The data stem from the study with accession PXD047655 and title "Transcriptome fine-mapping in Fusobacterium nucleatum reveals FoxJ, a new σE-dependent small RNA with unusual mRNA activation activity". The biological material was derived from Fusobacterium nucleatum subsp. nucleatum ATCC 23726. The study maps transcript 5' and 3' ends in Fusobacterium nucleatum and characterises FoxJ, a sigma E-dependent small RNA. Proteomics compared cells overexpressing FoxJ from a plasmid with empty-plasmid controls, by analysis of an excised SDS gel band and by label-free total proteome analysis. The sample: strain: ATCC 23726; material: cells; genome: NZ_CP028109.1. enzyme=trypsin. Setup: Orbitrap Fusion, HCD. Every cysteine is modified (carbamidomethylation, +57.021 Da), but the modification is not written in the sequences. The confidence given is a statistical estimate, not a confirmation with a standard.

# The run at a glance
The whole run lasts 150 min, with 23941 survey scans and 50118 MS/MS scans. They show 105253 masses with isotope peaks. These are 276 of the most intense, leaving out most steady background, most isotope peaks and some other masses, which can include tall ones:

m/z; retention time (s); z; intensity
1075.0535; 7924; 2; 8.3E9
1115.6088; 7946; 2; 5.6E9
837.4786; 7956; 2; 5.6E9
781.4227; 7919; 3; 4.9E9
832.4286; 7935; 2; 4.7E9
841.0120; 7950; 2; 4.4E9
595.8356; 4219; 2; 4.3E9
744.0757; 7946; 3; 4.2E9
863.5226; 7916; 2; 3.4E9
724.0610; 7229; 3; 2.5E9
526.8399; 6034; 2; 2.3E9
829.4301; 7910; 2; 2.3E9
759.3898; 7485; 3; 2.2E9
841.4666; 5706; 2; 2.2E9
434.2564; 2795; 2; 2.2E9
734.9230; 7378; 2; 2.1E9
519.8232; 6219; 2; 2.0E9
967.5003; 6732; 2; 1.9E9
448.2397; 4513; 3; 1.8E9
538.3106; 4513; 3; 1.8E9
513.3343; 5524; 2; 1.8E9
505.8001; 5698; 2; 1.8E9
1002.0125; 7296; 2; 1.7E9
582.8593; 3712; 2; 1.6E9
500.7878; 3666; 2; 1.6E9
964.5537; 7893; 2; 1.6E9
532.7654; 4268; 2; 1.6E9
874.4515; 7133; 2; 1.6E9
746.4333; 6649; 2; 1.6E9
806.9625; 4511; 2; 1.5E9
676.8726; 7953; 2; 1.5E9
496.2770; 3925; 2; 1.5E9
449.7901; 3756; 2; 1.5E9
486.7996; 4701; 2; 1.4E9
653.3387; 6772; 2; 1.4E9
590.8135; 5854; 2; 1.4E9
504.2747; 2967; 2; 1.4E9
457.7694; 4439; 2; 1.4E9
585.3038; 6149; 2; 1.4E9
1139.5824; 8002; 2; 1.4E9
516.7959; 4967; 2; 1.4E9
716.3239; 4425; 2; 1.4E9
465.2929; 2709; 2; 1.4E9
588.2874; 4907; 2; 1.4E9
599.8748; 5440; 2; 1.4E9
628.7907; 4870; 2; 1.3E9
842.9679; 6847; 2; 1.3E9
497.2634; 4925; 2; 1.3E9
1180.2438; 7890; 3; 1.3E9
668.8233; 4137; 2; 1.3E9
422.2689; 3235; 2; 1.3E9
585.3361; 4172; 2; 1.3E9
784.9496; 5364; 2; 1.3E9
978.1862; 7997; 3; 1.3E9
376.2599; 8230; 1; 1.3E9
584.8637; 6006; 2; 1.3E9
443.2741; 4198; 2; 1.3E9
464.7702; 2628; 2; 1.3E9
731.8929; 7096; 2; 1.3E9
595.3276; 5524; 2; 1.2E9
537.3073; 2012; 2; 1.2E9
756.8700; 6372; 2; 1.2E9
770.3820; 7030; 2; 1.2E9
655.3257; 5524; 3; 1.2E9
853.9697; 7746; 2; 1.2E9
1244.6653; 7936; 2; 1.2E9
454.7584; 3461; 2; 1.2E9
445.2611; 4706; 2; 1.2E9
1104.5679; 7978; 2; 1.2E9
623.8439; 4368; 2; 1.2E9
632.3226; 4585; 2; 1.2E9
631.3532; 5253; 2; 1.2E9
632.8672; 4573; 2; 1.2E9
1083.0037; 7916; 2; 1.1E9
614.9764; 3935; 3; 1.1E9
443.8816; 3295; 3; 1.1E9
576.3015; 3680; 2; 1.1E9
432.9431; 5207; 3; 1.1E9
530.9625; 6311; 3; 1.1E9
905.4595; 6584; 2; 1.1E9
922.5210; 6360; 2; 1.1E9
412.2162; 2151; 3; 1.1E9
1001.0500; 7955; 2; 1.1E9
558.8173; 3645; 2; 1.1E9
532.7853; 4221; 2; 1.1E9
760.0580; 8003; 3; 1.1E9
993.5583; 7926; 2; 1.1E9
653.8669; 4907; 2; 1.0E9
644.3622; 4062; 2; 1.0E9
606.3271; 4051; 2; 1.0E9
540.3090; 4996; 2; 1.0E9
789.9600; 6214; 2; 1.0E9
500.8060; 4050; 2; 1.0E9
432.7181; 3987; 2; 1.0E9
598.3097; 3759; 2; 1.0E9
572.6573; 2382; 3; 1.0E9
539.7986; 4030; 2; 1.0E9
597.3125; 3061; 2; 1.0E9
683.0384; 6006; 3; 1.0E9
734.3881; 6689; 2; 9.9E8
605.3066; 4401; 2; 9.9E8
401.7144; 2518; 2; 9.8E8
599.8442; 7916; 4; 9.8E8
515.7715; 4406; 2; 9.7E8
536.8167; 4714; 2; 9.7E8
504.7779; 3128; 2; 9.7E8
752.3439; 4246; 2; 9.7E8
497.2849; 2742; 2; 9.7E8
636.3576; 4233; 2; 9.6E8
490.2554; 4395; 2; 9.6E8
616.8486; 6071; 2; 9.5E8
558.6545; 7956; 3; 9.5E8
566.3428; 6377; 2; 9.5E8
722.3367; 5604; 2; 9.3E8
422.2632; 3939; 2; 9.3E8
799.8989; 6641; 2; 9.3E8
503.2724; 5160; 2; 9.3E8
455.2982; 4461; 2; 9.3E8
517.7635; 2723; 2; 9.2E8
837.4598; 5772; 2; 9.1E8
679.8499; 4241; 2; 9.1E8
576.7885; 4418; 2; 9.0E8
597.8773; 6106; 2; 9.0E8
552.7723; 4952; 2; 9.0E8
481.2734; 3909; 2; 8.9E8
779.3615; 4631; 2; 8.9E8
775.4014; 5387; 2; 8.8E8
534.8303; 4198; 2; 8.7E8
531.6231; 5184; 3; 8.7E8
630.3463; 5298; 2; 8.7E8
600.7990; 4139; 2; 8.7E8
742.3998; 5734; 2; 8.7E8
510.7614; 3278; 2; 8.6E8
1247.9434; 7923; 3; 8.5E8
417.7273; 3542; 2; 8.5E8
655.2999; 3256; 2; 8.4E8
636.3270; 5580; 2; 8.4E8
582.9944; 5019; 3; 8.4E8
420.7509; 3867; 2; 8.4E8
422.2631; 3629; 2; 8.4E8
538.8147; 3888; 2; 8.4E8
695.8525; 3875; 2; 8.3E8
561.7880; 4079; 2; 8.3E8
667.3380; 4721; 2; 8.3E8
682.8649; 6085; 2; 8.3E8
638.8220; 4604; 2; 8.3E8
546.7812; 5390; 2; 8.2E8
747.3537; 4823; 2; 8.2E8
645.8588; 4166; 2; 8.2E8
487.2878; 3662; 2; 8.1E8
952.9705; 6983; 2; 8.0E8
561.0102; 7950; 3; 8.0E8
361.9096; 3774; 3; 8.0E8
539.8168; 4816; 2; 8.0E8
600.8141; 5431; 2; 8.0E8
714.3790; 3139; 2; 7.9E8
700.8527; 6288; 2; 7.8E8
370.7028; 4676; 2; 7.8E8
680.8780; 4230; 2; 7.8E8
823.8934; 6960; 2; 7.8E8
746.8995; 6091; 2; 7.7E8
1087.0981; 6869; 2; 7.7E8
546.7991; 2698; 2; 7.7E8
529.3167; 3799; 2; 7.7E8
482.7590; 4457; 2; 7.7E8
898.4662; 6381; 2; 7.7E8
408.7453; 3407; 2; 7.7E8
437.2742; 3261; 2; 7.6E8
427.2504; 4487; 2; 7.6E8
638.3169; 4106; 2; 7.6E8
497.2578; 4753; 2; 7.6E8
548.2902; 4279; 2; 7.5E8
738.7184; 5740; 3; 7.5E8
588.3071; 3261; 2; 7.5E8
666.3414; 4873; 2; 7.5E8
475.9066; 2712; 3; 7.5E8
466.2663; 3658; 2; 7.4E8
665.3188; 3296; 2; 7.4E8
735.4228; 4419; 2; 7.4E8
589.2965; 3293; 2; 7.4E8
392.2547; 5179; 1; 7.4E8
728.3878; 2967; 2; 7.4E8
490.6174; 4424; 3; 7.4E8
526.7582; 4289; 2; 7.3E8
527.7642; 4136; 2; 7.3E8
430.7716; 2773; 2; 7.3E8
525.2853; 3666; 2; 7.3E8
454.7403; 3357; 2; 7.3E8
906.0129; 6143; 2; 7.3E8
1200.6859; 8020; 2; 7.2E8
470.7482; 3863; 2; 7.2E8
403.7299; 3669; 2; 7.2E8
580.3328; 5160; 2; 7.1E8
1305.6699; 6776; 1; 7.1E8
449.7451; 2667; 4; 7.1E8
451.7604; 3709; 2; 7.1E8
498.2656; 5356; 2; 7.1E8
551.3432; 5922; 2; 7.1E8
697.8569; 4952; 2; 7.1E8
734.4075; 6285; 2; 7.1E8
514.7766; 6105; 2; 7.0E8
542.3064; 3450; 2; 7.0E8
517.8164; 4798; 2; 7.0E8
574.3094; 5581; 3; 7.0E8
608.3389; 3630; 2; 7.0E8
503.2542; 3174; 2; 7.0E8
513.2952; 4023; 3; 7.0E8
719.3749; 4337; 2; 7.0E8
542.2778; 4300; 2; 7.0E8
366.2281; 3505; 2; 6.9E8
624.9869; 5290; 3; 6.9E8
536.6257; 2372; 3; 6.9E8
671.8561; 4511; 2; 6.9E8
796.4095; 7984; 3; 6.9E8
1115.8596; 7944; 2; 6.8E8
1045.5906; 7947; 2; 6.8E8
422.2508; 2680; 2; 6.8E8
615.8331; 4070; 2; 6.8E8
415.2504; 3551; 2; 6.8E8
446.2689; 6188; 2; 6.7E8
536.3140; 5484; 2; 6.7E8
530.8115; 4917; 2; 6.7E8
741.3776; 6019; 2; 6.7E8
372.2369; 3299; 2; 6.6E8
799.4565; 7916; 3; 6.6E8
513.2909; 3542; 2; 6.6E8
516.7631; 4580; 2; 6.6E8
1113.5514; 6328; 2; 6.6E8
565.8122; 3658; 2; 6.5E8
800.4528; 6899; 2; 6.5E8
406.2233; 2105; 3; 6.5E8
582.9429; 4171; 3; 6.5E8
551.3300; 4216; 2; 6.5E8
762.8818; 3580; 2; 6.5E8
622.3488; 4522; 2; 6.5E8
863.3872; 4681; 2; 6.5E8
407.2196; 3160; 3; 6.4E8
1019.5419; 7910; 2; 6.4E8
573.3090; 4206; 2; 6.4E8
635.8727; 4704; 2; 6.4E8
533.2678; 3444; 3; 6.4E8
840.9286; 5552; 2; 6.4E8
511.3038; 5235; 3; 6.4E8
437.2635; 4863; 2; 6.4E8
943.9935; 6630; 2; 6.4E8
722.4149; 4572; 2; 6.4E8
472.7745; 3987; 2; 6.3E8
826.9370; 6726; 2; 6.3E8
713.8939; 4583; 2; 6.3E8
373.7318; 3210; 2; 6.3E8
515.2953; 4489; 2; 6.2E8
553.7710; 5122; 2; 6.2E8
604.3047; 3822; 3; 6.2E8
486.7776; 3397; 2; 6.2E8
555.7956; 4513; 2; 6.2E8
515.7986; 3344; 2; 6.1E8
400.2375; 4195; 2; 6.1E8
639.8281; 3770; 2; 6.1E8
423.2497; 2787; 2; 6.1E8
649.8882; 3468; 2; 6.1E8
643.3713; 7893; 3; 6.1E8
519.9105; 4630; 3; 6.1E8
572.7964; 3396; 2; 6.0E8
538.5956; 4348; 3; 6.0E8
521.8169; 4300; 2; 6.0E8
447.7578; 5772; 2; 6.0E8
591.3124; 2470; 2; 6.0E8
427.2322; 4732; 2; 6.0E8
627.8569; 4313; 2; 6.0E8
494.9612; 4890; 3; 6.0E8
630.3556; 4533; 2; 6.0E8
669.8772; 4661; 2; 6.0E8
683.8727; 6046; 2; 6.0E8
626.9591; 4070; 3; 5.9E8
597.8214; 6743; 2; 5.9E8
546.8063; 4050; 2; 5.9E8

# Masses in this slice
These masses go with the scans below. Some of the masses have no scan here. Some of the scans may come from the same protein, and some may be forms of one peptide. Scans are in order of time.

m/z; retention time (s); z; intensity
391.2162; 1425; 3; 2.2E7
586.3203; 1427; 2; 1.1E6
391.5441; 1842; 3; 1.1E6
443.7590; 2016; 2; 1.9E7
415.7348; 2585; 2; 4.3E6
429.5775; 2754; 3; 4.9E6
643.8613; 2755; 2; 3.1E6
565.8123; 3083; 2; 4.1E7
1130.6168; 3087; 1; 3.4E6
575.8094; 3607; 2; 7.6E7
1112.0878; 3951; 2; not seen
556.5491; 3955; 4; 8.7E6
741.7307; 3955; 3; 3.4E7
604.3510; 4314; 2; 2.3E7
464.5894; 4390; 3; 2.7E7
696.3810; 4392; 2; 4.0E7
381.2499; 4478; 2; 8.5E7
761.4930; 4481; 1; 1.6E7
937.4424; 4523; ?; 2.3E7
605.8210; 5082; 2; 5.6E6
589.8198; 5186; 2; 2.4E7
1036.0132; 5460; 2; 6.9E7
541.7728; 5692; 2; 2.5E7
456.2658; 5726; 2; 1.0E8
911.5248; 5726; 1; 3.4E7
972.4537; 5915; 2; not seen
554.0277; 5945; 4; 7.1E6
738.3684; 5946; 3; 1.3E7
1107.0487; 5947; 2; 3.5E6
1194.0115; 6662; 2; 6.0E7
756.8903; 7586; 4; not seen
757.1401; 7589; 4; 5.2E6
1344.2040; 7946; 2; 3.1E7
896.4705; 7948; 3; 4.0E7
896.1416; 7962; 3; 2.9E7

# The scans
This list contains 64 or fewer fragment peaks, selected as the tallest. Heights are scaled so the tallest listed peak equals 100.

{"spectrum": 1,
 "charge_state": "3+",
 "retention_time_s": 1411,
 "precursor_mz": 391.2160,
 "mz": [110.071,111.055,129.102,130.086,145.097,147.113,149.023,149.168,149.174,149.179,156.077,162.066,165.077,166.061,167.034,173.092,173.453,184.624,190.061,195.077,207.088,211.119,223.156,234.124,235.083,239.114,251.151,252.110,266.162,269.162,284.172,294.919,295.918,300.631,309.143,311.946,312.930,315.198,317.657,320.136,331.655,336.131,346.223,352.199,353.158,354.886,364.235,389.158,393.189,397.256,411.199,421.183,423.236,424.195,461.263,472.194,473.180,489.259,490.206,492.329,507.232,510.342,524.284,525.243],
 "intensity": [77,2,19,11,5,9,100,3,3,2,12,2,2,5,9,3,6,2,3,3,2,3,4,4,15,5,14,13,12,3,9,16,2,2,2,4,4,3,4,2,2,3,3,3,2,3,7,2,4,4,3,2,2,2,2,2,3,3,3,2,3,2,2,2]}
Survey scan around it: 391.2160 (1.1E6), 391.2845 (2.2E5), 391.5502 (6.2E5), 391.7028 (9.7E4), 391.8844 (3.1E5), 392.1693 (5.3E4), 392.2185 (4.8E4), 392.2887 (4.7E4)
Peak labels: 147.113 -> y1, 284.172 -> y2, 397.256 -> y3, 510.342 -> y4, 252.110 -> b2, 353.158 -> b3, 424.195 -> b4, 525.243 -> b5, 331.655 -> b6++, 129.102 -> y1-H2O, 130.086 -> y1-NH3, 266.162 -> y2-H2O, 492.329 -> y4-H2O, 235.083 -> b2-NH3, 336.131 -> b3-NH3, 507.232 -> b5-H2O, 352.199 -> int. THL, 364.235 -> int. HLL, 411.199 -> int. HTAT, 423.236 -> int. ATHL, 110.071 -> imm H
Potential peptides: {"NHTATHLLHK": "confident, 99%"}

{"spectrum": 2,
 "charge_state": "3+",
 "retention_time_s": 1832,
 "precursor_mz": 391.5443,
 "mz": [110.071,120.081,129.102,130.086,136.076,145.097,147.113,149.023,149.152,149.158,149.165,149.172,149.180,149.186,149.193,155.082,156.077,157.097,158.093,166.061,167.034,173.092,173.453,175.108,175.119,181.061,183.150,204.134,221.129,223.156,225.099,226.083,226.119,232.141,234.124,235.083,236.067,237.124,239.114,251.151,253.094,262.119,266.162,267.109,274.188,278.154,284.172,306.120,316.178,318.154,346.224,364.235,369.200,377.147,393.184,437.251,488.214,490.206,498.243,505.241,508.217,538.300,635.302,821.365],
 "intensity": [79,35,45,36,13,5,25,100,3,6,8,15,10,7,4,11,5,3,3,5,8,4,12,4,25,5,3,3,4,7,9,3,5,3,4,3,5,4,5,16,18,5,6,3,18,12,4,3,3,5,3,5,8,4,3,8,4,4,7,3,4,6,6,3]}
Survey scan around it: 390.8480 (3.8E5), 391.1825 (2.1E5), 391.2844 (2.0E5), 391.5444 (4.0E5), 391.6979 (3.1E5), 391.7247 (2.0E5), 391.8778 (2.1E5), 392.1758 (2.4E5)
Peak labels: 147.113 -> y1, 284.172 -> y2, 253.094 -> b2, 129.102 -> y1-H2O, 130.086 -> y1-NH3, 266.162 -> y2-H2O, 235.083 -> b2-H2O, 236.067 -> b2-NH3, 508.217 -> b5-H2O, 505.241 -> b9-NH3++, 225.099 -> a2, 364.235 -> int. HLL, 110.071 -> imm H
Potential peptides: {"N(+0.98)HTATHLLHK": "doubtful, 25%", "none of these": "leaning, 75%"}

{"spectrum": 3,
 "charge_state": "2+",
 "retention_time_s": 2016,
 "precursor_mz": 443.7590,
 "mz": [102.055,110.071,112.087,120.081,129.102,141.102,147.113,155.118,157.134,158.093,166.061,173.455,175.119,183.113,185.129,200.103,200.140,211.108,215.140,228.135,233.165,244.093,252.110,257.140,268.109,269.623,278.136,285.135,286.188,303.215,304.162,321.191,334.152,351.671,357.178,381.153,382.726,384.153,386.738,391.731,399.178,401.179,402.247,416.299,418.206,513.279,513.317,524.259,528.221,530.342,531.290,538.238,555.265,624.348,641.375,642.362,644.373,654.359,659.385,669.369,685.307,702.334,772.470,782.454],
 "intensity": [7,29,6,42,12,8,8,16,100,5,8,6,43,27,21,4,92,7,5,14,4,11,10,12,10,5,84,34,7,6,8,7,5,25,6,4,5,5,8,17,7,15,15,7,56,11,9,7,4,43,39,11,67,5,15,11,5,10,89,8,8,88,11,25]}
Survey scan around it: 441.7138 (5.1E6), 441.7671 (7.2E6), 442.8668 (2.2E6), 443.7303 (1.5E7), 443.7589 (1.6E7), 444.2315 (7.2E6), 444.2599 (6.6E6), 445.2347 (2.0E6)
Peak labels: 147.113 -> y1, 303.215 -> y2, 416.299 -> y3, 530.342 -> y4, 659.385 -> y5, 772.470 -> y6, 386.738 -> y6++, 228.135 -> b2, 357.178 -> b3, 129.102 -> y1-H2O, 286.188 -> y2-NH3, 513.317 -> y4-NH3, 641.375 -> y5-H2O, 642.362 -> y5-NH3, 321.191 -> y5-H2O++, 211.108 -> b2-NH3, 200.140 -> a2, 513.279 -> int. ENIR, 102.055 -> imm E, 112.087 -> imm R-NH3
Potential peptides: {"NLENIRK": "confident, 99%"}

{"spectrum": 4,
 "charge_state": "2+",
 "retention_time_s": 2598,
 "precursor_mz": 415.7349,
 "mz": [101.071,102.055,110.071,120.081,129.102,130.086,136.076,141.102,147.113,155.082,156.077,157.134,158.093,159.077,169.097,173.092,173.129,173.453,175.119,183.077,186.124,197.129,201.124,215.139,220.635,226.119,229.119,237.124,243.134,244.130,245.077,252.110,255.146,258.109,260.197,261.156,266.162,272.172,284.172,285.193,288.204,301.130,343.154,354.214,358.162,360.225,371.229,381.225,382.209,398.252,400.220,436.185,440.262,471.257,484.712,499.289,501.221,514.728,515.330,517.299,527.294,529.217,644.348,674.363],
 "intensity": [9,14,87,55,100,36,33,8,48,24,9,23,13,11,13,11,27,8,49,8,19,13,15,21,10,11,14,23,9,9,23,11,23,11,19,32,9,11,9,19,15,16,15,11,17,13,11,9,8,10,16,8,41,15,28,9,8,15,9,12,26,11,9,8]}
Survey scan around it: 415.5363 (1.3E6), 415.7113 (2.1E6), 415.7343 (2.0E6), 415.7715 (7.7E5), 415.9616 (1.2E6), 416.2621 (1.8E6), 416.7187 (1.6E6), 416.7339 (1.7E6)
Peak labels: 147.113 -> y1, 261.156 -> y2, 360.225 -> y3, 243.134 -> b2, 358.162 -> b3, 129.102 -> y1-H2O, 130.086 -> y1-NH3, 244.130 -> y2-NH3, 215.139 -> a2, 102.055 -> imm E
Potential peptides: {"IEDIVNK": "fairly confident, 90%"}

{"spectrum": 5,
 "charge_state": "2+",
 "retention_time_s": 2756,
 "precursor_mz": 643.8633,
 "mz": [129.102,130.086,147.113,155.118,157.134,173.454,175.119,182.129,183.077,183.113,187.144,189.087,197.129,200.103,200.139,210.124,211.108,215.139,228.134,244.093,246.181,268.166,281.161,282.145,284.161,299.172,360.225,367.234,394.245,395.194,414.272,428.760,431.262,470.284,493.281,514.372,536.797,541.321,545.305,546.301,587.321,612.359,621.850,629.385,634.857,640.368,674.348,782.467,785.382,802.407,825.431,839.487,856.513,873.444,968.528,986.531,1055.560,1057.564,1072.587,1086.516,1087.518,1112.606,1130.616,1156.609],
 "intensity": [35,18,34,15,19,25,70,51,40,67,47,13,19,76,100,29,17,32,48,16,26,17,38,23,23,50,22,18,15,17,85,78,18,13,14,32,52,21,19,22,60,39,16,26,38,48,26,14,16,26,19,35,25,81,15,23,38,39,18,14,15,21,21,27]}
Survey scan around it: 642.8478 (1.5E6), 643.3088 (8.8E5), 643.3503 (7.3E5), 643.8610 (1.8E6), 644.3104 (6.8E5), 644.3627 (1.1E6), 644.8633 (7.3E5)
Peak labels: 175.119 -> y1, 629.385 -> y6, 856.513 -> y9, 428.760 -> y9++, 493.281 -> y10++, 1072.587 -> y11, 536.797 -> y11++, 587.321 -> y12++, 215.139 -> b2, 1112.606 -> b12, 470.284 -> y4-NH3, 541.321 -> y5-NH3, 612.359 -> y6-NH3, 782.467 -> y8-NH3, 839.487 -> y9-NH3, 968.528 -> y10-NH3, 1055.560 -> y11-NH3, 1156.609 -> y12-NH3, 197.129 -> b2-H2O, 284.161 -> b3-H2O, 187.144 -> a2, 634.857 -> precursor-H2O++, 200.103 -> int. AAG, 244.093 -> int. EGG
Potential peptides: {"ITSEGGIAAGVRR": "confident, 99%"}
Further peaks fit a co-eluting peptide: QVAIAQENANVK (2+), giving 147.113 -> y1, 228.134 -> b2, 246.181 -> y2, 299.172 -> b3, 360.225 -> y3, 431.262 -> y4, 545.305 -> y5, 674.348 -> y6, 802.407 -> y7, 873.444 -> y8, 986.531 -> y9, 1057.564 -> y10

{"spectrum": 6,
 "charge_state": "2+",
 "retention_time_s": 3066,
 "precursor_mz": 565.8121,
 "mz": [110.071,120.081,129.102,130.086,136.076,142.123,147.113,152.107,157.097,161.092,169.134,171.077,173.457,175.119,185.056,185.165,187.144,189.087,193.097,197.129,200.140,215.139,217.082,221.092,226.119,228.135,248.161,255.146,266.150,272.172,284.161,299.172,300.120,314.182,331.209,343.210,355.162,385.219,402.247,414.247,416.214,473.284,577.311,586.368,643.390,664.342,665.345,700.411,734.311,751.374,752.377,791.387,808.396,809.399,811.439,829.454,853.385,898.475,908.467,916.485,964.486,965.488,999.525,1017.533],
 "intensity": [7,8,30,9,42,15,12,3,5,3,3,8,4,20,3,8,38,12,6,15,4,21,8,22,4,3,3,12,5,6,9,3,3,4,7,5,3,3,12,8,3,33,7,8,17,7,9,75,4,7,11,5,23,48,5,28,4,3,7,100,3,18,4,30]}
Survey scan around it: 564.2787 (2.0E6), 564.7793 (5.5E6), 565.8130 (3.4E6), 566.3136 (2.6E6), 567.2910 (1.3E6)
Compared with scan 5, this peptide measures about 156.10 Da lighter. The peaks in common include that scan's b2 and y1. Shifted by that mass: that scan's y6 to 473.284 (y5 here), y9 to 700.411 (y8 here), y11 to 916.485 (y10 here).
Peak labels: 175.119 -> y1, 331.209 -> y3, 402.247 -> y4, 473.284 -> y5, 586.368 -> y6, 643.390 -> y7, 700.411 -> y8, 829.454 -> y9, 916.485 -> y10, 1017.533 -> y11, 215.139 -> b2, 314.182 -> y3-NH3, 385.219 -> y4-NH3, 811.439 -> y9-H2O, 898.475 -> y10-H2O, 999.525 -> y11-H2O, 197.129 -> b2-H2O, 284.161 -> b3-H2O, 187.144 -> a2, 129.102 -> int. GV-CO, 157.097 -> int. GV, 161.092 -> int. TS-CO, 171.077 -> int. TS-H2O, 189.087 -> int. TS, 217.082 -> int. SE, 228.135 -> int. GGI, 299.172 -> int. GGIA
Potential peptides: {"ITSEGGIAAGVR": "confident, 99%"}
Further peaks fit a co-eluting peptide: YGVGSSYAAPR (2+), giving 221.092 -> b2, 272.172 -> y2, 343.210 -> y3, 414.247 -> y4, 577.311 -> y5, 664.342 -> y6, 751.374 -> y7, 808.396 -> y8, 964.486 -> y10

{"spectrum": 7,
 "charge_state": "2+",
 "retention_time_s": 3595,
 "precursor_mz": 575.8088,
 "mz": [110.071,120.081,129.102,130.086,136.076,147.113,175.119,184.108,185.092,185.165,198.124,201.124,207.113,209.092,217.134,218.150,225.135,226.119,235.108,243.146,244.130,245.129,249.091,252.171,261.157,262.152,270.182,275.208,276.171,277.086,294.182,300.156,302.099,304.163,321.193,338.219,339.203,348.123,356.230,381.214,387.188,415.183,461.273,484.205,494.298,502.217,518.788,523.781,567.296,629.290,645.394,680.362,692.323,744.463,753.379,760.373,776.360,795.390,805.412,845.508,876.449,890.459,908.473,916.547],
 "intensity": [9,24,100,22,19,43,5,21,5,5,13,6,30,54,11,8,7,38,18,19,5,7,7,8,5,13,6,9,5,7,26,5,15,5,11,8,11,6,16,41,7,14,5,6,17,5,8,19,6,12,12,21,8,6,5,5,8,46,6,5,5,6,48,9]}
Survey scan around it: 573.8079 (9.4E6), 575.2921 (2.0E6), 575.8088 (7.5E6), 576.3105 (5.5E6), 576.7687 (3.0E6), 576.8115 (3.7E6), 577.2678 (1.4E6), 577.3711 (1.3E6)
Peak labels: 147.113 -> y1, 294.182 -> y2, 381.214 -> y3, 494.298 -> y4, 680.362 -> y6, 795.390 -> y7, 908.473 -> y8, 518.788 -> y9++, 243.146 -> b2, 356.230 -> b3, 129.102 -> y1-H2O, 130.086 -> y1-NH3, 276.171 -> y2-H2O, 890.459 -> y8-H2O, 225.135 -> b2-H2O, 226.119 -> b2-NH3, 338.219 -> b3-H2O, 339.203 -> b3-NH3, 753.379 -> b7-NH3, 567.296 -> precursor-NH3++, 201.124 -> int. IS, 207.113 -> int. SF-CO, 235.108 -> int. SF, 300.156 -> int. GEI, 302.099 -> int. DGE, 387.188 -> int. GEIS, 415.183 -> int. LDGE, 120.081 -> imm F
Potential peptides: {"NKLDGEISFK": "confident, 99%"}

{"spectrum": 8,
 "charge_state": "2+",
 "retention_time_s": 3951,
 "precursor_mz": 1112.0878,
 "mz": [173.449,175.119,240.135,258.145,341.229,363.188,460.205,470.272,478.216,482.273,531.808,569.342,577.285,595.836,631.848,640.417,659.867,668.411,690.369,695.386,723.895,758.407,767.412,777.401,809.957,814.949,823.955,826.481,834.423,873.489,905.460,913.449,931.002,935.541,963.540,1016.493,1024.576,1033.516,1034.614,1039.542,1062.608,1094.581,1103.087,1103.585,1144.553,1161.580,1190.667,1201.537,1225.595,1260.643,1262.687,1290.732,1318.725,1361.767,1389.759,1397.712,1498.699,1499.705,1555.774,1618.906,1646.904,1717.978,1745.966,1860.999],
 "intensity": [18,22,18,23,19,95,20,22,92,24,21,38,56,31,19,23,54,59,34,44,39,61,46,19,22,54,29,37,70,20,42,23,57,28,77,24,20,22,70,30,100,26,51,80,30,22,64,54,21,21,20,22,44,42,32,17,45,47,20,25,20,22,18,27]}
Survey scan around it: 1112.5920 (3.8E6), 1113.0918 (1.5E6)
Peak labels: 363.188 -> y3, 478.216 -> y4, 577.285 -> y5, 690.369 -> y6, 777.401 -> y7, 834.423 -> y8, 905.460 -> y9, 1033.516 -> y10, 1161.580 -> y11, 1260.643 -> y12, 1397.712 -> y13, 1555.774 -> y15, 341.229 -> b3, 470.272 -> b4, 569.342 -> b5, 668.411 -> b6, 826.481 -> b8, 963.540 -> b9, 1062.608 -> b10, 531.808 -> b10++, 1190.667 -> b11, 595.836 -> b11++, 1318.725 -> b12, 659.867 -> b12++, 1389.759 -> b13, 695.386 -> b13++, 723.895 -> b14++, 767.412 -> b15++, 1646.904 -> b16, 823.955 -> b16++, 1745.966 -> b17, 873.489 -> b17++, 1860.999 -> b18, 931.002 -> b18++, 258.145 -> y2-H2O, 460.205 -> y4-H2O, 1016.493 -> y10-NH3, 1144.553 -> y11-NH3, 758.407 -> b15-H2O++, 814.949 -> b16-H2O++, 640.417 -> a6, 935.541 -> a9, 1034.614 -> a10, 1290.732 -> a12, 1361.767 -> a13, 1618.906 -> a16, 1717.978 -> a17, 1103.087 -> precursor-H2O++, 1103.585 -> precursor-NH3++
Potential peptides: {"ALREVVGTHVQQAGSLVDSEK": "confident, 99%"}

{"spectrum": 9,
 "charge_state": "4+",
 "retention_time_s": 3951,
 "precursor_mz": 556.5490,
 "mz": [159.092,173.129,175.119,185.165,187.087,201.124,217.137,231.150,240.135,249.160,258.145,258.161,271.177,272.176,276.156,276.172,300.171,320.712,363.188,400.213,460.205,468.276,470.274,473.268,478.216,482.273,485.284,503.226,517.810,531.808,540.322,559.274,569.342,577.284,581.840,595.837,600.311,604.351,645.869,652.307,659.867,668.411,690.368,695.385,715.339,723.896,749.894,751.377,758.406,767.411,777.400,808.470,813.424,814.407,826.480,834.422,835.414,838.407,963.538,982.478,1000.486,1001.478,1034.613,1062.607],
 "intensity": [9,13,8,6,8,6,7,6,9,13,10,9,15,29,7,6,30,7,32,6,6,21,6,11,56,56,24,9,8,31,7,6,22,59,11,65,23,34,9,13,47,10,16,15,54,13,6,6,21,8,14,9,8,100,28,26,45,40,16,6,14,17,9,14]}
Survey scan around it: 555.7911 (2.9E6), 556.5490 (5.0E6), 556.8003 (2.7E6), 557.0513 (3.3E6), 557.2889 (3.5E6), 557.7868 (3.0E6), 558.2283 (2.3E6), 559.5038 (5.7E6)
Same neutral mass as scan 8, at another charge and at about the same time. Shared peaks include scan 8's b14++, b15++, y3, y4, y5, y6, y7 and y8.
Peak labels: 276.156 -> y2, 363.188 -> y3, 478.216 -> y4, 577.284 -> y5, 690.368 -> y6, 777.400 -> y7, 834.422 -> y8, 470.274 -> b4, 569.342 -> b5, 668.411 -> b6, 826.480 -> b8, 963.538 -> b9, 482.273 -> b9++, 1062.607 -> b10, 531.808 -> b10++, 595.837 -> b11++, 659.867 -> b12++, 695.385 -> b13++, 723.896 -> b14++, 767.411 -> b15++, 258.145 -> y2-H2O, 460.205 -> y4-H2O, 559.274 -> y5-H2O, 276.172 -> b5-H2O++, 808.470 -> b8-H2O, 473.268 -> b9-H2O++, 758.406 -> b15-H2O++, 1034.613 -> a10, 173.129 -> int. SL-CO, 201.124 -> int. SL
Potential peptides: {"ALREVVGTHVQQAGSLVDSEK": "confident, 99%"}

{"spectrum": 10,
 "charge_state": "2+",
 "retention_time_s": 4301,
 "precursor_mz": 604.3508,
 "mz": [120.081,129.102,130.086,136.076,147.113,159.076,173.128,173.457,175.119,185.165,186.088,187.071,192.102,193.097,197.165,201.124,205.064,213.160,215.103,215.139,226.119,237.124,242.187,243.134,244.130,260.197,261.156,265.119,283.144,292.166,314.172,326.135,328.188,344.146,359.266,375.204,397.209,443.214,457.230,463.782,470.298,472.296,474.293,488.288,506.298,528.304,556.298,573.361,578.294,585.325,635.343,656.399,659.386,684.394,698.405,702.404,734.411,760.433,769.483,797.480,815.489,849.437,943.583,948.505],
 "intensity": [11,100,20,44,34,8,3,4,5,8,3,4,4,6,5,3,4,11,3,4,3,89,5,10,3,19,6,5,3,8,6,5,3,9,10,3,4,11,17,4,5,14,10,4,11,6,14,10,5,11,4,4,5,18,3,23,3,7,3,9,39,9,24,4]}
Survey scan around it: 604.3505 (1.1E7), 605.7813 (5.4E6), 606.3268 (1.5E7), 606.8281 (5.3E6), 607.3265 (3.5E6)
Peak labels: 147.113 -> y1, 260.197 -> y2, 359.266 -> y3, 474.293 -> y4, 573.361 -> y5, 702.404 -> y6, 815.489 -> y7, 943.583 -> y8, 472.296 -> y8++, 265.119 -> b2, 506.298 -> b4, 635.343 -> b5, 734.411 -> b6, 849.437 -> b7, 948.505 -> b8, 129.102 -> y1-H2O, 130.086 -> y1-NH3, 242.187 -> y2-H2O, 684.394 -> y6-H2O, 797.480 -> y7-H2O, 463.782 -> y8-NH3++, 375.204 -> b3-H2O, 488.288 -> b4-H2O, 237.124 -> a2, 185.165 -> int. VI-CO, 213.160 -> int. VI, 215.103 -> int. VD, 215.139 -> int. LE-CO, 243.134 -> int. LE, 292.166 -> int. YK, 314.172 -> int. VDV, 326.135 -> int. EVD-H2O, 328.188 -> int. DVI, 344.146 -> int. EVD, 443.214 -> int. EVDV, 457.230 -> int. LEVD, 470.298 -> int. KLEV, 136.076 -> imm Y
Potential peptides: {"TYKLEVDVIK": "confident, 99%"}

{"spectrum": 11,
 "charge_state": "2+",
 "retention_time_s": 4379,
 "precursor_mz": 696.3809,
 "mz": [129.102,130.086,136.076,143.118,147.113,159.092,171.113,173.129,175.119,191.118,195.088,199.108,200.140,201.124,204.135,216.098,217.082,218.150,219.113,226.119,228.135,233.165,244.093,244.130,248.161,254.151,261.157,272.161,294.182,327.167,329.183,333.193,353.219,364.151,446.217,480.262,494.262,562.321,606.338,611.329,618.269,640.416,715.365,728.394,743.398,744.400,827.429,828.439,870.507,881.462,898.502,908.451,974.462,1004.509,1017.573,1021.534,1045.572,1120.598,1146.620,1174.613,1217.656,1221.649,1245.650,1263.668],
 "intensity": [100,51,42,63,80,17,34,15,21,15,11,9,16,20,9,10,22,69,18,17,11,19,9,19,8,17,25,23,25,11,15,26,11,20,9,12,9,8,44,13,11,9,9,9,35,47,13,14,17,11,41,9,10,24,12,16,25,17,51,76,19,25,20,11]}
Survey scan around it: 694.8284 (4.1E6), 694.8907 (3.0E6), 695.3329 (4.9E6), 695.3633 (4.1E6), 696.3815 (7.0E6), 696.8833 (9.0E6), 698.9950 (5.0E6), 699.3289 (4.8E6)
Peak labels: 147.113 -> y1, 218.150 -> y2, 494.262 -> y4, 908.451 -> y7, 1021.534 -> y8, 1120.598 -> y9, 1221.649 -> y10, 611.329 -> y10++, 171.113 -> b2, 272.161 -> b3, 640.416 -> b6, 898.502 -> b8, 1045.572 -> b9, 1174.613 -> b10, 1245.650 -> b11, 129.102 -> y1-H2O, 130.086 -> y1-NH3, 200.140 -> y2-H2O, 201.124 -> y2-NH3, 329.183 -> y3-H2O, 446.217 -> y7-NH3++, 1004.509 -> y8-NH3, 254.151 -> b3-H2O, 353.219 -> b4-H2O, 143.118 -> a2, 870.507 -> a8, 1017.573 -> a9, 1146.620 -> a10, 1217.656 -> a11
Potential peptides: {"GITVLREEFEAK": "confident, 99%"}

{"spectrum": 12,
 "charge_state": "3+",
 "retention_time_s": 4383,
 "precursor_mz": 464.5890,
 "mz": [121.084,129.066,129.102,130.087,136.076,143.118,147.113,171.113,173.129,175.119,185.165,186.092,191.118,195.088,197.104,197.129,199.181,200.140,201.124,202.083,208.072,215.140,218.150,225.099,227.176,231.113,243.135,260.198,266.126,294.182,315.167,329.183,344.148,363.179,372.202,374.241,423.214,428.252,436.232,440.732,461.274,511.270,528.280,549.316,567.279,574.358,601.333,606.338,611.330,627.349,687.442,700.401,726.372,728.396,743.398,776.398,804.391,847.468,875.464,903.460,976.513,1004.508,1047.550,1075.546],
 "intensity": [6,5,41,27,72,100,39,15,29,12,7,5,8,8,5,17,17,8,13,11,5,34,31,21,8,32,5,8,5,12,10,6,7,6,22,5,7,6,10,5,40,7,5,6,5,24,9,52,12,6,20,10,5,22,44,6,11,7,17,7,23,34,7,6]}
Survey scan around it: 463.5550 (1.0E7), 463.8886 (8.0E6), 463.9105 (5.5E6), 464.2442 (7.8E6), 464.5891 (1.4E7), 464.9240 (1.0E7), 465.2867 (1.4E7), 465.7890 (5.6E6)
Same neutral mass as scan 11, in a different charge state and at about the same time. Recurring here: that scan's b2, y1, y2 and y10++.
Peak labels: 147.113 -> y1, 218.150 -> y2, 511.270 -> y8++, 611.330 -> y10++, 171.113 -> b2, 129.102 -> y1-H2O, 130.087 -> y1-NH3, 200.140 -> y2-H2O, 201.124 -> y2-NH3, 329.183 -> y3-H2O, 1004.508 -> y8-NH3, 143.118 -> a2, 528.280 -> int. LREE
Potential peptides: {"GITVLREEFEAK": "fairly confident, 90%"}

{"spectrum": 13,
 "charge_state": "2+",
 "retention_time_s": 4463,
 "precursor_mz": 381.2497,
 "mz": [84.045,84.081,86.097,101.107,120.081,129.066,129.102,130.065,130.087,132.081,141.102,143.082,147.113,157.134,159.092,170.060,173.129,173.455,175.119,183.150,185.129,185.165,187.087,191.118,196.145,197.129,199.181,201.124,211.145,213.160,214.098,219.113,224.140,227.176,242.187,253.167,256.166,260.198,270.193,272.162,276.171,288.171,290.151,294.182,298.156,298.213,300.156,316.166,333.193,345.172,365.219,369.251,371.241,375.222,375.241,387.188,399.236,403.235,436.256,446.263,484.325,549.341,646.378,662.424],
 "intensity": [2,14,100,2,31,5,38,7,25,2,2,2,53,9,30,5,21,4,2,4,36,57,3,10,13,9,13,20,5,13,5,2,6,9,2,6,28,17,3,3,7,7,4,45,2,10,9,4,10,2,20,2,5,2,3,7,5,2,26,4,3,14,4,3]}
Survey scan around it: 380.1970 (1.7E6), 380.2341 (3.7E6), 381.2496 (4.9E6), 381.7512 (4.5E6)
Peak labels: 147.113 -> y1, 294.182 -> y2, 365.219 -> y3, 436.256 -> y4, 549.341 -> y5, 662.424 -> y6, 213.160 -> b2, 129.102 -> y1-H2O, 130.087 -> y1-NH3, 276.171 -> y2-H2O, 185.165 -> a2, 143.082 -> int. AA, 157.134 -> int. IA-CO, 185.129 -> int. IA, 191.118 -> int. AF-CO, 199.181 -> int. LI-CO, 219.113 -> int. AF, 227.176 -> int. LI, 256.166 -> int. IAA, 290.151 -> int. AAF, 298.213 -> int. LIA, 369.251 -> int. LIAA, 403.235 -> int. IAAF, 84.081 -> imm K-NH3, 86.097 -> imm L/I, 101.107 -> imm K, 120.081 -> imm F
Potential peptides: {"VLIAAFK": "confident, 99%"}

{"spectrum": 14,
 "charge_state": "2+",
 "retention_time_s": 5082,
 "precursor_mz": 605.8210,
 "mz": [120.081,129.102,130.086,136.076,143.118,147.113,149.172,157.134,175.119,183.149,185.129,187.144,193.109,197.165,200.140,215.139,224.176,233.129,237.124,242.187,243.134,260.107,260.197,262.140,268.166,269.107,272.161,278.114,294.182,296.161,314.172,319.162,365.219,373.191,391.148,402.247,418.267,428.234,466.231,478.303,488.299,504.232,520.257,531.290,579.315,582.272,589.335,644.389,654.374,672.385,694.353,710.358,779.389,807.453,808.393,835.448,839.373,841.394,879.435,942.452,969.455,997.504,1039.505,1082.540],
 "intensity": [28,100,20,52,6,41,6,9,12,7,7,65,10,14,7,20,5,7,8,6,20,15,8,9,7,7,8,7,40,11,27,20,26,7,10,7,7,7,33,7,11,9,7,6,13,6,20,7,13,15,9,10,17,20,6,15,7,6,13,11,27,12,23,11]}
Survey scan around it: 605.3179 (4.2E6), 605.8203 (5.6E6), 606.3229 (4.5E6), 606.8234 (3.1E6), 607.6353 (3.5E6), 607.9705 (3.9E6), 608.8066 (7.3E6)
Peak labels: 147.113 -> y1, 262.140 -> y2, 319.162 -> y3, 466.231 -> y4, 579.315 -> y5, 710.358 -> y6, 841.394 -> y7, 969.455 -> y9, 1082.540 -> y10, 242.187 -> b2, 129.102 -> y1-H2O, 130.086 -> y1-NH3, 224.176 -> b2-H2O, 260.107 -> int. GAM, 373.191 -> int. LGAM, 391.148 -> int. GAMM, 120.081 -> imm F
Potential peptides: {"KLGAMMLFGDK": "confident, 99%"}

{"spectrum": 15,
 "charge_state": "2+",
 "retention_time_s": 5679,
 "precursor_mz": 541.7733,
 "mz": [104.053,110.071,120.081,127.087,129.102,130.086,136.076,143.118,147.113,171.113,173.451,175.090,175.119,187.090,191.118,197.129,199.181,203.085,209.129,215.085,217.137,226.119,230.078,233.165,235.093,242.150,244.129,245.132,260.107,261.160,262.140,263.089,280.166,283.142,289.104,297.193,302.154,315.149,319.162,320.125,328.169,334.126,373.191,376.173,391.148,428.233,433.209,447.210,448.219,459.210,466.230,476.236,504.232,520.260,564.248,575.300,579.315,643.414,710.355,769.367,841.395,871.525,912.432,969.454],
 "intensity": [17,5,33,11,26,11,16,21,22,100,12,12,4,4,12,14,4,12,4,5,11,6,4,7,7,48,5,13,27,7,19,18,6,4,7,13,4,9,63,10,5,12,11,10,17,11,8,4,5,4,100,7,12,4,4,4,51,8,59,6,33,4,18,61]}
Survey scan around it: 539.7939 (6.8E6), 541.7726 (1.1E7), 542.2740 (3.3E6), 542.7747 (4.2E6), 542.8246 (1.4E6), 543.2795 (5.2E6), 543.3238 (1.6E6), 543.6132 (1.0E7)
Compared with scan 14, this peptide measures about 128.10 Da lighter. The peaks in common include scan 14's y1, y2, y3, y4, y5, y6, y7 and y9.
Peak labels: 147.113 -> y1, 262.140 -> y2, 319.162 -> y3, 466.230 -> y4, 579.315 -> y5, 710.355 -> y6, 841.395 -> y7, 912.432 -> y8, 969.454 -> y9, 171.113 -> b2, 242.150 -> b3, 373.191 -> b4, 504.232 -> b5, 129.102 -> y1-H2O, 130.086 -> y1-NH3, 244.129 -> y2-H2O, 448.219 -> y4-H2O, 143.118 -> a2, 476.236 -> a5, 175.090 -> int. AM-CO, 203.085 -> int. AM, 217.137 -> int. ML-CO, 233.165 -> int. LF-CO, 235.093 -> int. MM-CO, 245.132 -> int. ML, 260.107 -> int. GAM, 261.160 -> int. LF, 263.089 -> int. MM, 320.125 -> int. FGD, 334.126 -> int. AMM, 376.173 -> int. MML, 391.148 -> int. GAMM, 433.209 -> int. LFGD, 447.210 -> int. AMML, 104.053 -> imm M, 120.081 -> imm F
Potential peptides: {"LGAMMLFGDK": "confident, 99%"}

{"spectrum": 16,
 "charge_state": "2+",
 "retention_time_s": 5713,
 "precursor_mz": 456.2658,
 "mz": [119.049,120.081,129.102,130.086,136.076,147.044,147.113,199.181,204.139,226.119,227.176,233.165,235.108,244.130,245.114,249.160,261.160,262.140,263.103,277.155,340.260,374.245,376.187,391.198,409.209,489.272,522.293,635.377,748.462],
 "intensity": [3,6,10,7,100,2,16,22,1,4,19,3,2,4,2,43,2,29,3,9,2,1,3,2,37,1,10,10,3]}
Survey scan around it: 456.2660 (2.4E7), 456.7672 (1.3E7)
Peak labels: 147.113 -> y1, 262.140 -> y2, 409.209 -> y3, 522.293 -> y4, 635.377 -> y5, 748.462 -> y6, 277.155 -> b2, 129.102 -> y1-H2O, 130.086 -> y1-NH3, 244.130 -> y2-H2O, 245.114 -> y2-NH3, 391.198 -> y3-H2O, 249.160 -> a2, 199.181 -> int. LL-CO, 227.176 -> int. LL, 233.165 -> int. IF-CO, 235.108 -> int. FD-CO, 261.160 -> int. IF, 263.103 -> int. FD, 340.260 -> int. LLI, 374.245 -> int. LIF, 376.187 -> int. IFD, 489.272 -> int. LIFD, 120.081 -> imm F, 136.076 -> imm Y
Potential peptides: {"YLLIFDK": "confident, 99%"}

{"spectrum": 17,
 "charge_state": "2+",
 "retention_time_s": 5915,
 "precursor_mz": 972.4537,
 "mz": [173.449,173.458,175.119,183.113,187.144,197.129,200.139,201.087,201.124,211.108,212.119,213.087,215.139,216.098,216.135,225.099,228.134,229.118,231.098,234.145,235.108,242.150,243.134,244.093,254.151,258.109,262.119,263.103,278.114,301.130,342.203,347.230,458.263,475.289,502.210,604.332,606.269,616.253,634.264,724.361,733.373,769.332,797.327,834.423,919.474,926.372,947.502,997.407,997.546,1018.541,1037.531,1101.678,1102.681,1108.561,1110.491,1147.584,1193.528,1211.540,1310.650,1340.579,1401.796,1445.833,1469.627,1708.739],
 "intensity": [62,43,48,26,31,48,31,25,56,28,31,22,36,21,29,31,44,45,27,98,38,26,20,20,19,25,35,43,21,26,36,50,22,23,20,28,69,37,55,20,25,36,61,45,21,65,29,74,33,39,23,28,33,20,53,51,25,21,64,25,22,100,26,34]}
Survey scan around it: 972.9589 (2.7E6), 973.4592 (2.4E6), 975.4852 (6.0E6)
Peak labels: 234.145 -> y2, 347.230 -> y3, 475.289 -> y4, 604.332 -> y5, 733.373 -> y6, 834.423 -> y7, 947.502 -> y8, 1018.541 -> y9, 1147.584 -> y10, 1310.650 -> y11, 724.361 -> y12++, 263.103 -> b2, 634.264 -> b5, 797.327 -> b6, 926.372 -> b7, 997.407 -> b8, 1110.491 -> b9, 1211.540 -> b10, 606.269 -> b10++, 1340.579 -> b11, 1469.627 -> b12, 216.135 -> y2-H2O, 458.263 -> y4-NH3, 616.253 -> b5-H2O, 1193.528 -> b10-H2O, 235.108 -> a2, 769.332 -> a6, 183.113 -> int. LS-H2O, 187.144 -> int. LT-CO, 197.129 -> int. LT-H2O, 201.087 -> int. EA, 201.124 -> int. LS, 213.087 -> int. TE-H2O, 215.139 -> int. LT, 225.099 -> int. SH, 231.098 -> int. TE, 242.150 -> int. QL, 258.109 -> int. EQ, 301.130 -> int. HY
Potential peptides: {"FDFSHYEALTEEQLSK": "confident, 99%"}

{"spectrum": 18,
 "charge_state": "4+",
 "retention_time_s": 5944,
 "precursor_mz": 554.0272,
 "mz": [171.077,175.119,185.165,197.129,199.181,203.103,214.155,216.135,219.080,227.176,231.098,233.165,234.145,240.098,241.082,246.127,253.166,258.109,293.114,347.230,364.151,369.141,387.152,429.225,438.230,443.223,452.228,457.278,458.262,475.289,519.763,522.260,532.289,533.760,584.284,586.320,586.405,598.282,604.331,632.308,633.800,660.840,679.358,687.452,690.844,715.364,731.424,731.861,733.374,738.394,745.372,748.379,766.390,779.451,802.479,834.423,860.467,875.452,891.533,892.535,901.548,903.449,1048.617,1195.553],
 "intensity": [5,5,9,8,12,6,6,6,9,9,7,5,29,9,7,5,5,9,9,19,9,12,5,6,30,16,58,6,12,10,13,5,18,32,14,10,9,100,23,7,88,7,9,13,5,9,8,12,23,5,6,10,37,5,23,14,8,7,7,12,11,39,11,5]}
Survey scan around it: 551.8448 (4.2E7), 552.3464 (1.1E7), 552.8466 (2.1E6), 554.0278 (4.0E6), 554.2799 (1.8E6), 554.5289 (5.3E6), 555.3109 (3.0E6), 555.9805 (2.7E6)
Relative to scan 17, the neutral mass is about 269.19 Da heavier. Recurring here: scan 17's y2, y3, y4, y5, y6 and y7. Moved by the same mass: scan 17's b2 to 532.289 (b4 here), b5 to 903.449 (b7 here), b7 to 1195.553 (b9 here).
Peak labels: 234.145 -> y2, 347.230 -> y3, 475.289 -> y4, 604.331 -> y5, 733.374 -> y6, 834.423 -> y7, 532.289 -> b4, 679.358 -> b5, 766.390 -> b6, 903.449 -> b7, 452.228 -> b7++, 533.760 -> b8++, 1195.553 -> b9, 598.282 -> b9++, 633.800 -> b10++, 216.135 -> y2-H2O, 457.278 -> y4-H2O, 458.262 -> y4-NH3, 586.320 -> y5-H2O, 715.364 -> y6-H2O, 253.166 -> b2-NH3, 748.379 -> b6-H2O, 443.223 -> b7-H2O++, 731.861 -> b12-H2O++, 738.394 -> a6, 875.452 -> a7, 203.103 -> int. TE-CO, 231.098 -> int. TE, 240.098 -> int. EQ-H2O, 258.109 -> int. EQ, 293.114 -> int. YE, 364.151 -> int. YEA, 369.141 -> int. EEQ-H2O, 387.152 -> int. EEQ
Potential peptides: {"LRFDFSHYEALTEEQLSK": "confident, 99%"}

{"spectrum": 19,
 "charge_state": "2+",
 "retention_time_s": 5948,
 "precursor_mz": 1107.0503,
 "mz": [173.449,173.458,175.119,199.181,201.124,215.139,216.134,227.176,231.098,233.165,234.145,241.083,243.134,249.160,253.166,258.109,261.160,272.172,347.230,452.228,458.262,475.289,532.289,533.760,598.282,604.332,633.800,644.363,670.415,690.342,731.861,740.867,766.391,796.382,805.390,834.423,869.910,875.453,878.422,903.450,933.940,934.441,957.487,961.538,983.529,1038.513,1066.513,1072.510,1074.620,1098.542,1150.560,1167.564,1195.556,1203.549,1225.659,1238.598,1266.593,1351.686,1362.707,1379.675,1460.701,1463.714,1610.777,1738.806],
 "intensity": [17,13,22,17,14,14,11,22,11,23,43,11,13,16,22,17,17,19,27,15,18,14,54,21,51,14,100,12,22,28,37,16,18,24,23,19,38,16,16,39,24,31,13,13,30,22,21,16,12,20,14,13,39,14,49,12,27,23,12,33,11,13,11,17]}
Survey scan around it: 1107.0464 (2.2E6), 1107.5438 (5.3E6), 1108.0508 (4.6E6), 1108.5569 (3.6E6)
The same neutral mass as scan 18, in a different charge state and at about the same time. Shared peaks include scan 18's b9, b9++, b10++, y2, y3, y4, y5 and y7.
Peak labels: 234.145 -> y2, 347.230 -> y3, 475.289 -> y4, 604.332 -> y5, 834.423 -> y7, 532.289 -> b4, 766.391 -> b6, 903.450 -> b7, 1066.513 -> b8, 1195.556 -> b9, 598.282 -> b9++, 1266.593 -> b10, 633.800 -> b10++, 1379.675 -> b11, 690.342 -> b11++, 740.867 -> b12++, 805.390 -> b13++, 1738.806 -> b14, 869.910 -> b14++, 933.940 -> b15++, 216.134 -> y2-H2O, 458.262 -> y4-NH3, 253.166 -> b2-NH3, 731.861 -> b12-H2O++, 796.382 -> b13-H2O++, 875.453 -> a7, 1038.513 -> a8, 1167.564 -> a9, 1238.598 -> a10, 1351.686 -> a11, 1098.542 -> precursor-NH3++, 201.124 -> int. LS, 215.139 -> int. LT, 231.098 -> int. TE, 258.109 -> int. EQ, 934.441 -> b15++ 13C
Potential peptides: {"LRFDFSHYEALTEEQLSK": "confident, 99%"}

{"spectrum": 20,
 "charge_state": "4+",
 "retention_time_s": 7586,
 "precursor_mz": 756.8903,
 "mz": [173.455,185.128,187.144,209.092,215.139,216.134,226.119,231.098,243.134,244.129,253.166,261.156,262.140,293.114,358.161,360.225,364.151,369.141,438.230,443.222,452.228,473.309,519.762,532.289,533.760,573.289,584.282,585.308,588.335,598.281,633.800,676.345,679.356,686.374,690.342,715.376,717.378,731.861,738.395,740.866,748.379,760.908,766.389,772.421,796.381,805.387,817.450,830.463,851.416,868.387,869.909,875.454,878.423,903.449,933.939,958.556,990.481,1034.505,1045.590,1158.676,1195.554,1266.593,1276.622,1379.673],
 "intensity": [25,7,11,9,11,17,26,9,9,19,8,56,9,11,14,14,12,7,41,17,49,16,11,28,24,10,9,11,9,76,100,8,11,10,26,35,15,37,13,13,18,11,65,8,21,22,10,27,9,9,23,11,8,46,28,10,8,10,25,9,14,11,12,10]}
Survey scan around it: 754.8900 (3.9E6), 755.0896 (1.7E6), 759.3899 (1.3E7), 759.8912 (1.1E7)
Relative to scan 19, the neutral mass is about 811.45 Da heavier. Shared peaks include that scan's b10, b10++, b11, b11++, b12++, b13++, b14++ and b15++. Shifted by that mass: scan 19's y2 to 1045.590 (y9 here), y3 to 1158.676 (y10 here).
Peak labels: 261.156 -> y2, 360.225 -> y3, 473.309 -> y4, 588.335 -> y5, 717.378 -> y6, 830.463 -> y7, 958.556 -> y8, 1045.590 -> y9, 1158.676 -> y10, 532.289 -> b4, 679.356 -> b5, 766.389 -> b6, 903.449 -> b7, 452.228 -> b7++, 533.760 -> b8++, 1195.554 -> b9, 598.281 -> b9++, 1266.593 -> b10, 633.800 -> b10++, 1379.673 -> b11, 690.342 -> b11++, 740.866 -> b12++, 805.387 -> b13++, 869.909 -> b14++, 933.939 -> b15++, 990.481 -> b16++, 1276.622 -> b21++, 851.416 -> b21+++, 244.129 -> y2-NH3, 253.166 -> b2-NH3, 748.379 -> b6-H2O, 443.222 -> b7-H2O++, 731.861 -> b12-H2O++, 796.381 -> b13-H2O++, 738.395 -> a6, 875.454 -> a7, 185.128 -> int. AL, 187.144 -> int. LT-CO, 215.139 -> int. LT, 216.134 -> int. SK, 231.098 -> int. TE, 243.134 -> int. IE, 293.114 -> int. YE, 358.161 -> int. IED, 364.151 -> int. YEA
Potential peptides: {"LRFDFSHYEALTEEQLSKIEDIVNK": "confident, 99%"}

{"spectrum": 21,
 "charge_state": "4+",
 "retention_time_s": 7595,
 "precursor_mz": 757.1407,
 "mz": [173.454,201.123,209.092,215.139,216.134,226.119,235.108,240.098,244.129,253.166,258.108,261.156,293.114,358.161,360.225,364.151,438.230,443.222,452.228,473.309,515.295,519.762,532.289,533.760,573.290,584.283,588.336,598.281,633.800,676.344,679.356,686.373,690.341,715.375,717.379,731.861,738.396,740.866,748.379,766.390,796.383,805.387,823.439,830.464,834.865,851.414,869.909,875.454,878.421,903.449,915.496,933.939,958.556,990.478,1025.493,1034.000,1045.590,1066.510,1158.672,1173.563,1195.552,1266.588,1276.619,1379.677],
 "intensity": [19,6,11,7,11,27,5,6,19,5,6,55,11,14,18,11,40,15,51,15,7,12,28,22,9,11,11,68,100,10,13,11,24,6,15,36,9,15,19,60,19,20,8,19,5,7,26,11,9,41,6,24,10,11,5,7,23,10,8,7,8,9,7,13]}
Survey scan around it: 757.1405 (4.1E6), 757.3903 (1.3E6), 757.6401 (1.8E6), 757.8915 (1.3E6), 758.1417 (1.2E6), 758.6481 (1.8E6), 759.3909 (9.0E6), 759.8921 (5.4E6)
Peak labels: 261.156 -> y2, 360.225 -> y3, 473.309 -> y4, 588.336 -> y5, 717.379 -> y6, 830.464 -> y7, 958.556 -> y8, 1045.590 -> y9, 1158.672 -> y10, 823.439 -> y14++, 915.496 -> y16++, 532.289 -> b4, 679.356 -> b5, 766.390 -> b6, 903.449 -> b7, 452.228 -> b7++, 1066.510 -> b8, 533.760 -> b8++, 1195.552 -> b9, 598.281 -> b9++, 1266.588 -> b10, 633.800 -> b10++, 1379.677 -> b11, 690.341 -> b11++, 740.866 -> b12++, 805.387 -> b13++, 869.909 -> b14++, 933.939 -> b15++, 990.478 -> b16++, 1034.000 -> b17++, 1276.619 -> b21++, 851.414 -> b21+++, 244.129 -> y2-NH3, 253.166 -> b2-NH3, 748.379 -> b6-H2O, 443.222 -> b7-H2O++, 731.861 -> b12-H2O++, 796.383 -> b13-H2O++, 738.396 -> a6, 875.454 -> a7, 201.123 -> int. LS, 215.139 -> int. LT, 216.134 -> int. SK, 235.108 -> int. FS, 240.098 -> int. EQ-H2O, 258.108 -> int. EQ, 293.114 -> int. YE, 358.161 -> int. IED, 364.151 -> int. YEA
Potential peptides: {"LRFDFSHYEALTEEQLSKIEDIVNK via the M+1 peak": "confident, 99%"}

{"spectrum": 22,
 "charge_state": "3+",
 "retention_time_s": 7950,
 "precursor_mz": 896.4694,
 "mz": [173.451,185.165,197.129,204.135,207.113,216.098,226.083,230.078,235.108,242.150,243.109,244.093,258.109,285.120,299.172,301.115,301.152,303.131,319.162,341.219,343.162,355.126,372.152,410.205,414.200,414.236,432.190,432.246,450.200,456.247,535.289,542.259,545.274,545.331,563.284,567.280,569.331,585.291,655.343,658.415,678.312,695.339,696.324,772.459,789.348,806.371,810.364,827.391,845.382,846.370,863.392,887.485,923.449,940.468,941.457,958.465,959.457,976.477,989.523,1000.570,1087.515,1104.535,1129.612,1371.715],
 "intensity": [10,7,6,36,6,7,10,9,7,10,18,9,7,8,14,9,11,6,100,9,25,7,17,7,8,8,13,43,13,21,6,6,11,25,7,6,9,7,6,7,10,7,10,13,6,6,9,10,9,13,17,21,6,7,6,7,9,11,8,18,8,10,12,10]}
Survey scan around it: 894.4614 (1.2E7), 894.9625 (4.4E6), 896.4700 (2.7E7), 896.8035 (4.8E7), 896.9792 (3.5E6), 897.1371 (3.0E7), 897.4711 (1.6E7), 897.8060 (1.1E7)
Peak labels: 204.135 -> y2, 319.162 -> y3, 432.246 -> y4, 545.331 -> y5, 658.415 -> y6, 772.459 -> y7, 887.485 -> y8, 1000.570 -> y9, 1129.612 -> y10, 1371.715 -> y12, 235.108 -> b2, 450.200 -> b4, 563.284 -> b5, 678.312 -> b6, 806.371 -> b7, 863.392 -> b8, 976.477 -> b9, 1104.535 -> b10, 301.152 -> y3-H2O, 414.236 -> y4-H2O, 432.190 -> b4-H2O, 545.274 -> b5-H2O, 789.348 -> b7-NH3, 845.382 -> b8-H2O, 846.370 -> b8-NH3, 958.465 -> b9-H2O, 959.457 -> b9-NH3, 1087.515 -> b10-NH3, 207.113 -> a2, 535.289 -> a5, 216.098 -> int. NT, 230.078 -> int. DN, 242.150 -> int. IQ, 243.109 -> int. NQ, 244.093 -> int. DQ, 258.109 -> int. QE, 285.120 -> int. SNT-H2O, 299.172 -> int. QGI, 301.115 -> int. DQG, 303.131 -> int. SNT, 341.219 -> int. QLV, 343.162 -> int. IDN, 372.152 -> int. NQE, 414.200 -> int. LDQG, 456.247 -> int. IDNL
Potential peptides: {"FSNTLDQGIQLVNQEIDNLLIN(+0.98)GK": "confident, 99%"}

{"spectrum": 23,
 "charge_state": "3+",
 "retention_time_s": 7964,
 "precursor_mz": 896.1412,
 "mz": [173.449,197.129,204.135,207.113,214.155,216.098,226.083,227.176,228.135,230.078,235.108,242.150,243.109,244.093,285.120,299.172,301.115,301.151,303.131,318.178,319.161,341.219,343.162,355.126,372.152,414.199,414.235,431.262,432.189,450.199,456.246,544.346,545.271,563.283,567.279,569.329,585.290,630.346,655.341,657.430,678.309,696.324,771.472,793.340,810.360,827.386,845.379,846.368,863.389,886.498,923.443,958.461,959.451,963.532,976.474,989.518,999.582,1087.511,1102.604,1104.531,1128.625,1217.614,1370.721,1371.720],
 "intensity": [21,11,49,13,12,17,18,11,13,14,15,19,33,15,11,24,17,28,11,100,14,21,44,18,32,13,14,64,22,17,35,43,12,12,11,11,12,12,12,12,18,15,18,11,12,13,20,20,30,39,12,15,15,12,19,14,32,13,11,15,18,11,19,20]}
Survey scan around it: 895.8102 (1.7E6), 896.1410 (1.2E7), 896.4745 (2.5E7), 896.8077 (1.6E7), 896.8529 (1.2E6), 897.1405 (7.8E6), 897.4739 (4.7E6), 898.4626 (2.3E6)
Compared with scan 22, this peptide measures about 0.98 Da lighter. Shared peaks include scan 22's b2, b4, b5, b6, b8, b9, b10 and y2. Shifted by that mass: that scan's y3 to 318.178, y4 to 431.262, y5 to 544.346, y6 to 657.430, y7 to 771.472.
Peak labels: 204.135 -> y2, 318.178 -> y3, 431.262 -> y4, 544.346 -> y5, 657.430 -> y6, 771.472 -> y7, 886.498 -> y8, 999.582 -> y9, 1128.625 -> y10, 1370.721 -> y12, 235.108 -> b2, 450.199 -> b4, 563.283 -> b5, 678.309 -> b6, 863.389 -> b8, 976.474 -> b9, 1104.531 -> b10, 1217.614 -> b11, 301.151 -> y3-NH3, 414.235 -> y4-NH3, 432.189 -> b4-H2O, 545.271 -> b5-H2O, 845.379 -> b8-H2O, 846.368 -> b8-NH3, 958.461 -> b9-H2O, 959.451 -> b9-NH3, 1087.511 -> b10-NH3, 207.113 -> a2, 214.155 -> int. IQ-CO, 216.098 -> int. NT, 227.176 -> int. LL, 228.135 -> int. NL, 230.078 -> int. DN, 242.150 -> int. IQ, 243.109 -> int. NQ, 244.093 -> int. DQ, 285.120 -> int. SNT-H2O, 299.172 -> int. QGI, 301.115 -> int. DQG, 303.131 -> int. SNT, 341.219 -> int. QLV, 343.162 -> int. IDN, 372.152 -> int. NQE, 414.199 -> int. LDQG, 456.246 -> int. IDNL, 1371.720 -> y12 13C
Potential peptides: {"FSNTLDQGIQLVNQEIDNLLINGK": "confident, 99%"}

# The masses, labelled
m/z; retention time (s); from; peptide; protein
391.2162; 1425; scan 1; NHTATHLLHK; alaS
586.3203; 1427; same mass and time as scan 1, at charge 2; NHTATHLLHK; alaS
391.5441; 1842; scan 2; N(+0.98)HTATHLLHK (only a guess); alaS, if the peptide is right
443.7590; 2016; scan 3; NLENIRK; alaS
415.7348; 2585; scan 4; IEDIVNK; alaS
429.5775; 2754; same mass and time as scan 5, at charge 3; ITSEGGIAAGVRR; alaS
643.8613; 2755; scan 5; ITSEGGIAAGVRR; alaS
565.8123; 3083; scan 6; ITSEGGIAAGVR; alaS
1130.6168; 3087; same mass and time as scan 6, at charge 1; ITSEGGIAAGVR; alaS
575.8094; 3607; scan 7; NKLDGEISFK; alaS
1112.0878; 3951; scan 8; ALREVVGTHVQQAGSLVDSEK; alaS
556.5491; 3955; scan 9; ALREVVGTHVQQAGSLVDSEK; alaS
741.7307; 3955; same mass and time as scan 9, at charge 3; ALREVVGTHVQQAGSLVDSEK; alaS
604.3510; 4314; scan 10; TYKLEVDVIK; alaS
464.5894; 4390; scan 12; GITVLREEFEAK; alaS
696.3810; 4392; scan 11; GITVLREEFEAK; alaS
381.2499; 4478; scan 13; VLIAAFK; alaS
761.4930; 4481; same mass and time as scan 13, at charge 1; VLIAAFK; alaS
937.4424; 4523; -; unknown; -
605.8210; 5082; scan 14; KLGAMMLFGDK; alaS
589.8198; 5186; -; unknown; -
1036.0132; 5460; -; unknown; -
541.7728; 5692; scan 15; LGAMMLFGDK; alaS
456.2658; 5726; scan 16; YLLIFDK; alaS
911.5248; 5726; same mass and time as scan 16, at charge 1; YLLIFDK; alaS
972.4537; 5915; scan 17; FDFSHYEALTEEQLSK; alaS
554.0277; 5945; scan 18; LRFDFSHYEALTEEQLSK; alaS
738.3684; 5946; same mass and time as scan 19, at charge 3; LRFDFSHYEALTEEQLSK; alaS
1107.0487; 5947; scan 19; LRFDFSHYEALTEEQLSK; alaS
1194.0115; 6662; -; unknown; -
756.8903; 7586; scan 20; LRFDFSHYEALTEEQLSKIEDIVNK; alaS
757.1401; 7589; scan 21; LRFDFSHYEALTEEQLSKIEDIVNK via the M+1 peak; alaS
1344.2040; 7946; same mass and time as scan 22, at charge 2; FSNTLDQGIQLVNQEIDNLLIN(+0.98)GK; alaS
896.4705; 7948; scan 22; FSNTLDQGIQLVNQEIDNLLIN(+0.98)GK; alaS
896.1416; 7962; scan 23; FSNTLDQGIQLVNQEIDNLLINGK; alaS

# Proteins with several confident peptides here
- Scans 1, 3, 4, 5, 6, 7, 8, 9, 10, 11, 12, 13, 14, 15, 16, 17, 18, 19, 20, 21, 22 and 23: 17 peptides of Alanine--tRNA ligase (alaS, D5RBP3). These scans cover residues 343-349, 358-391, 411-422, 481-487, 539-548, 555-610, 630-640, 674-686 and 765-771 of its 867 residues. Scan 2 may belong here too.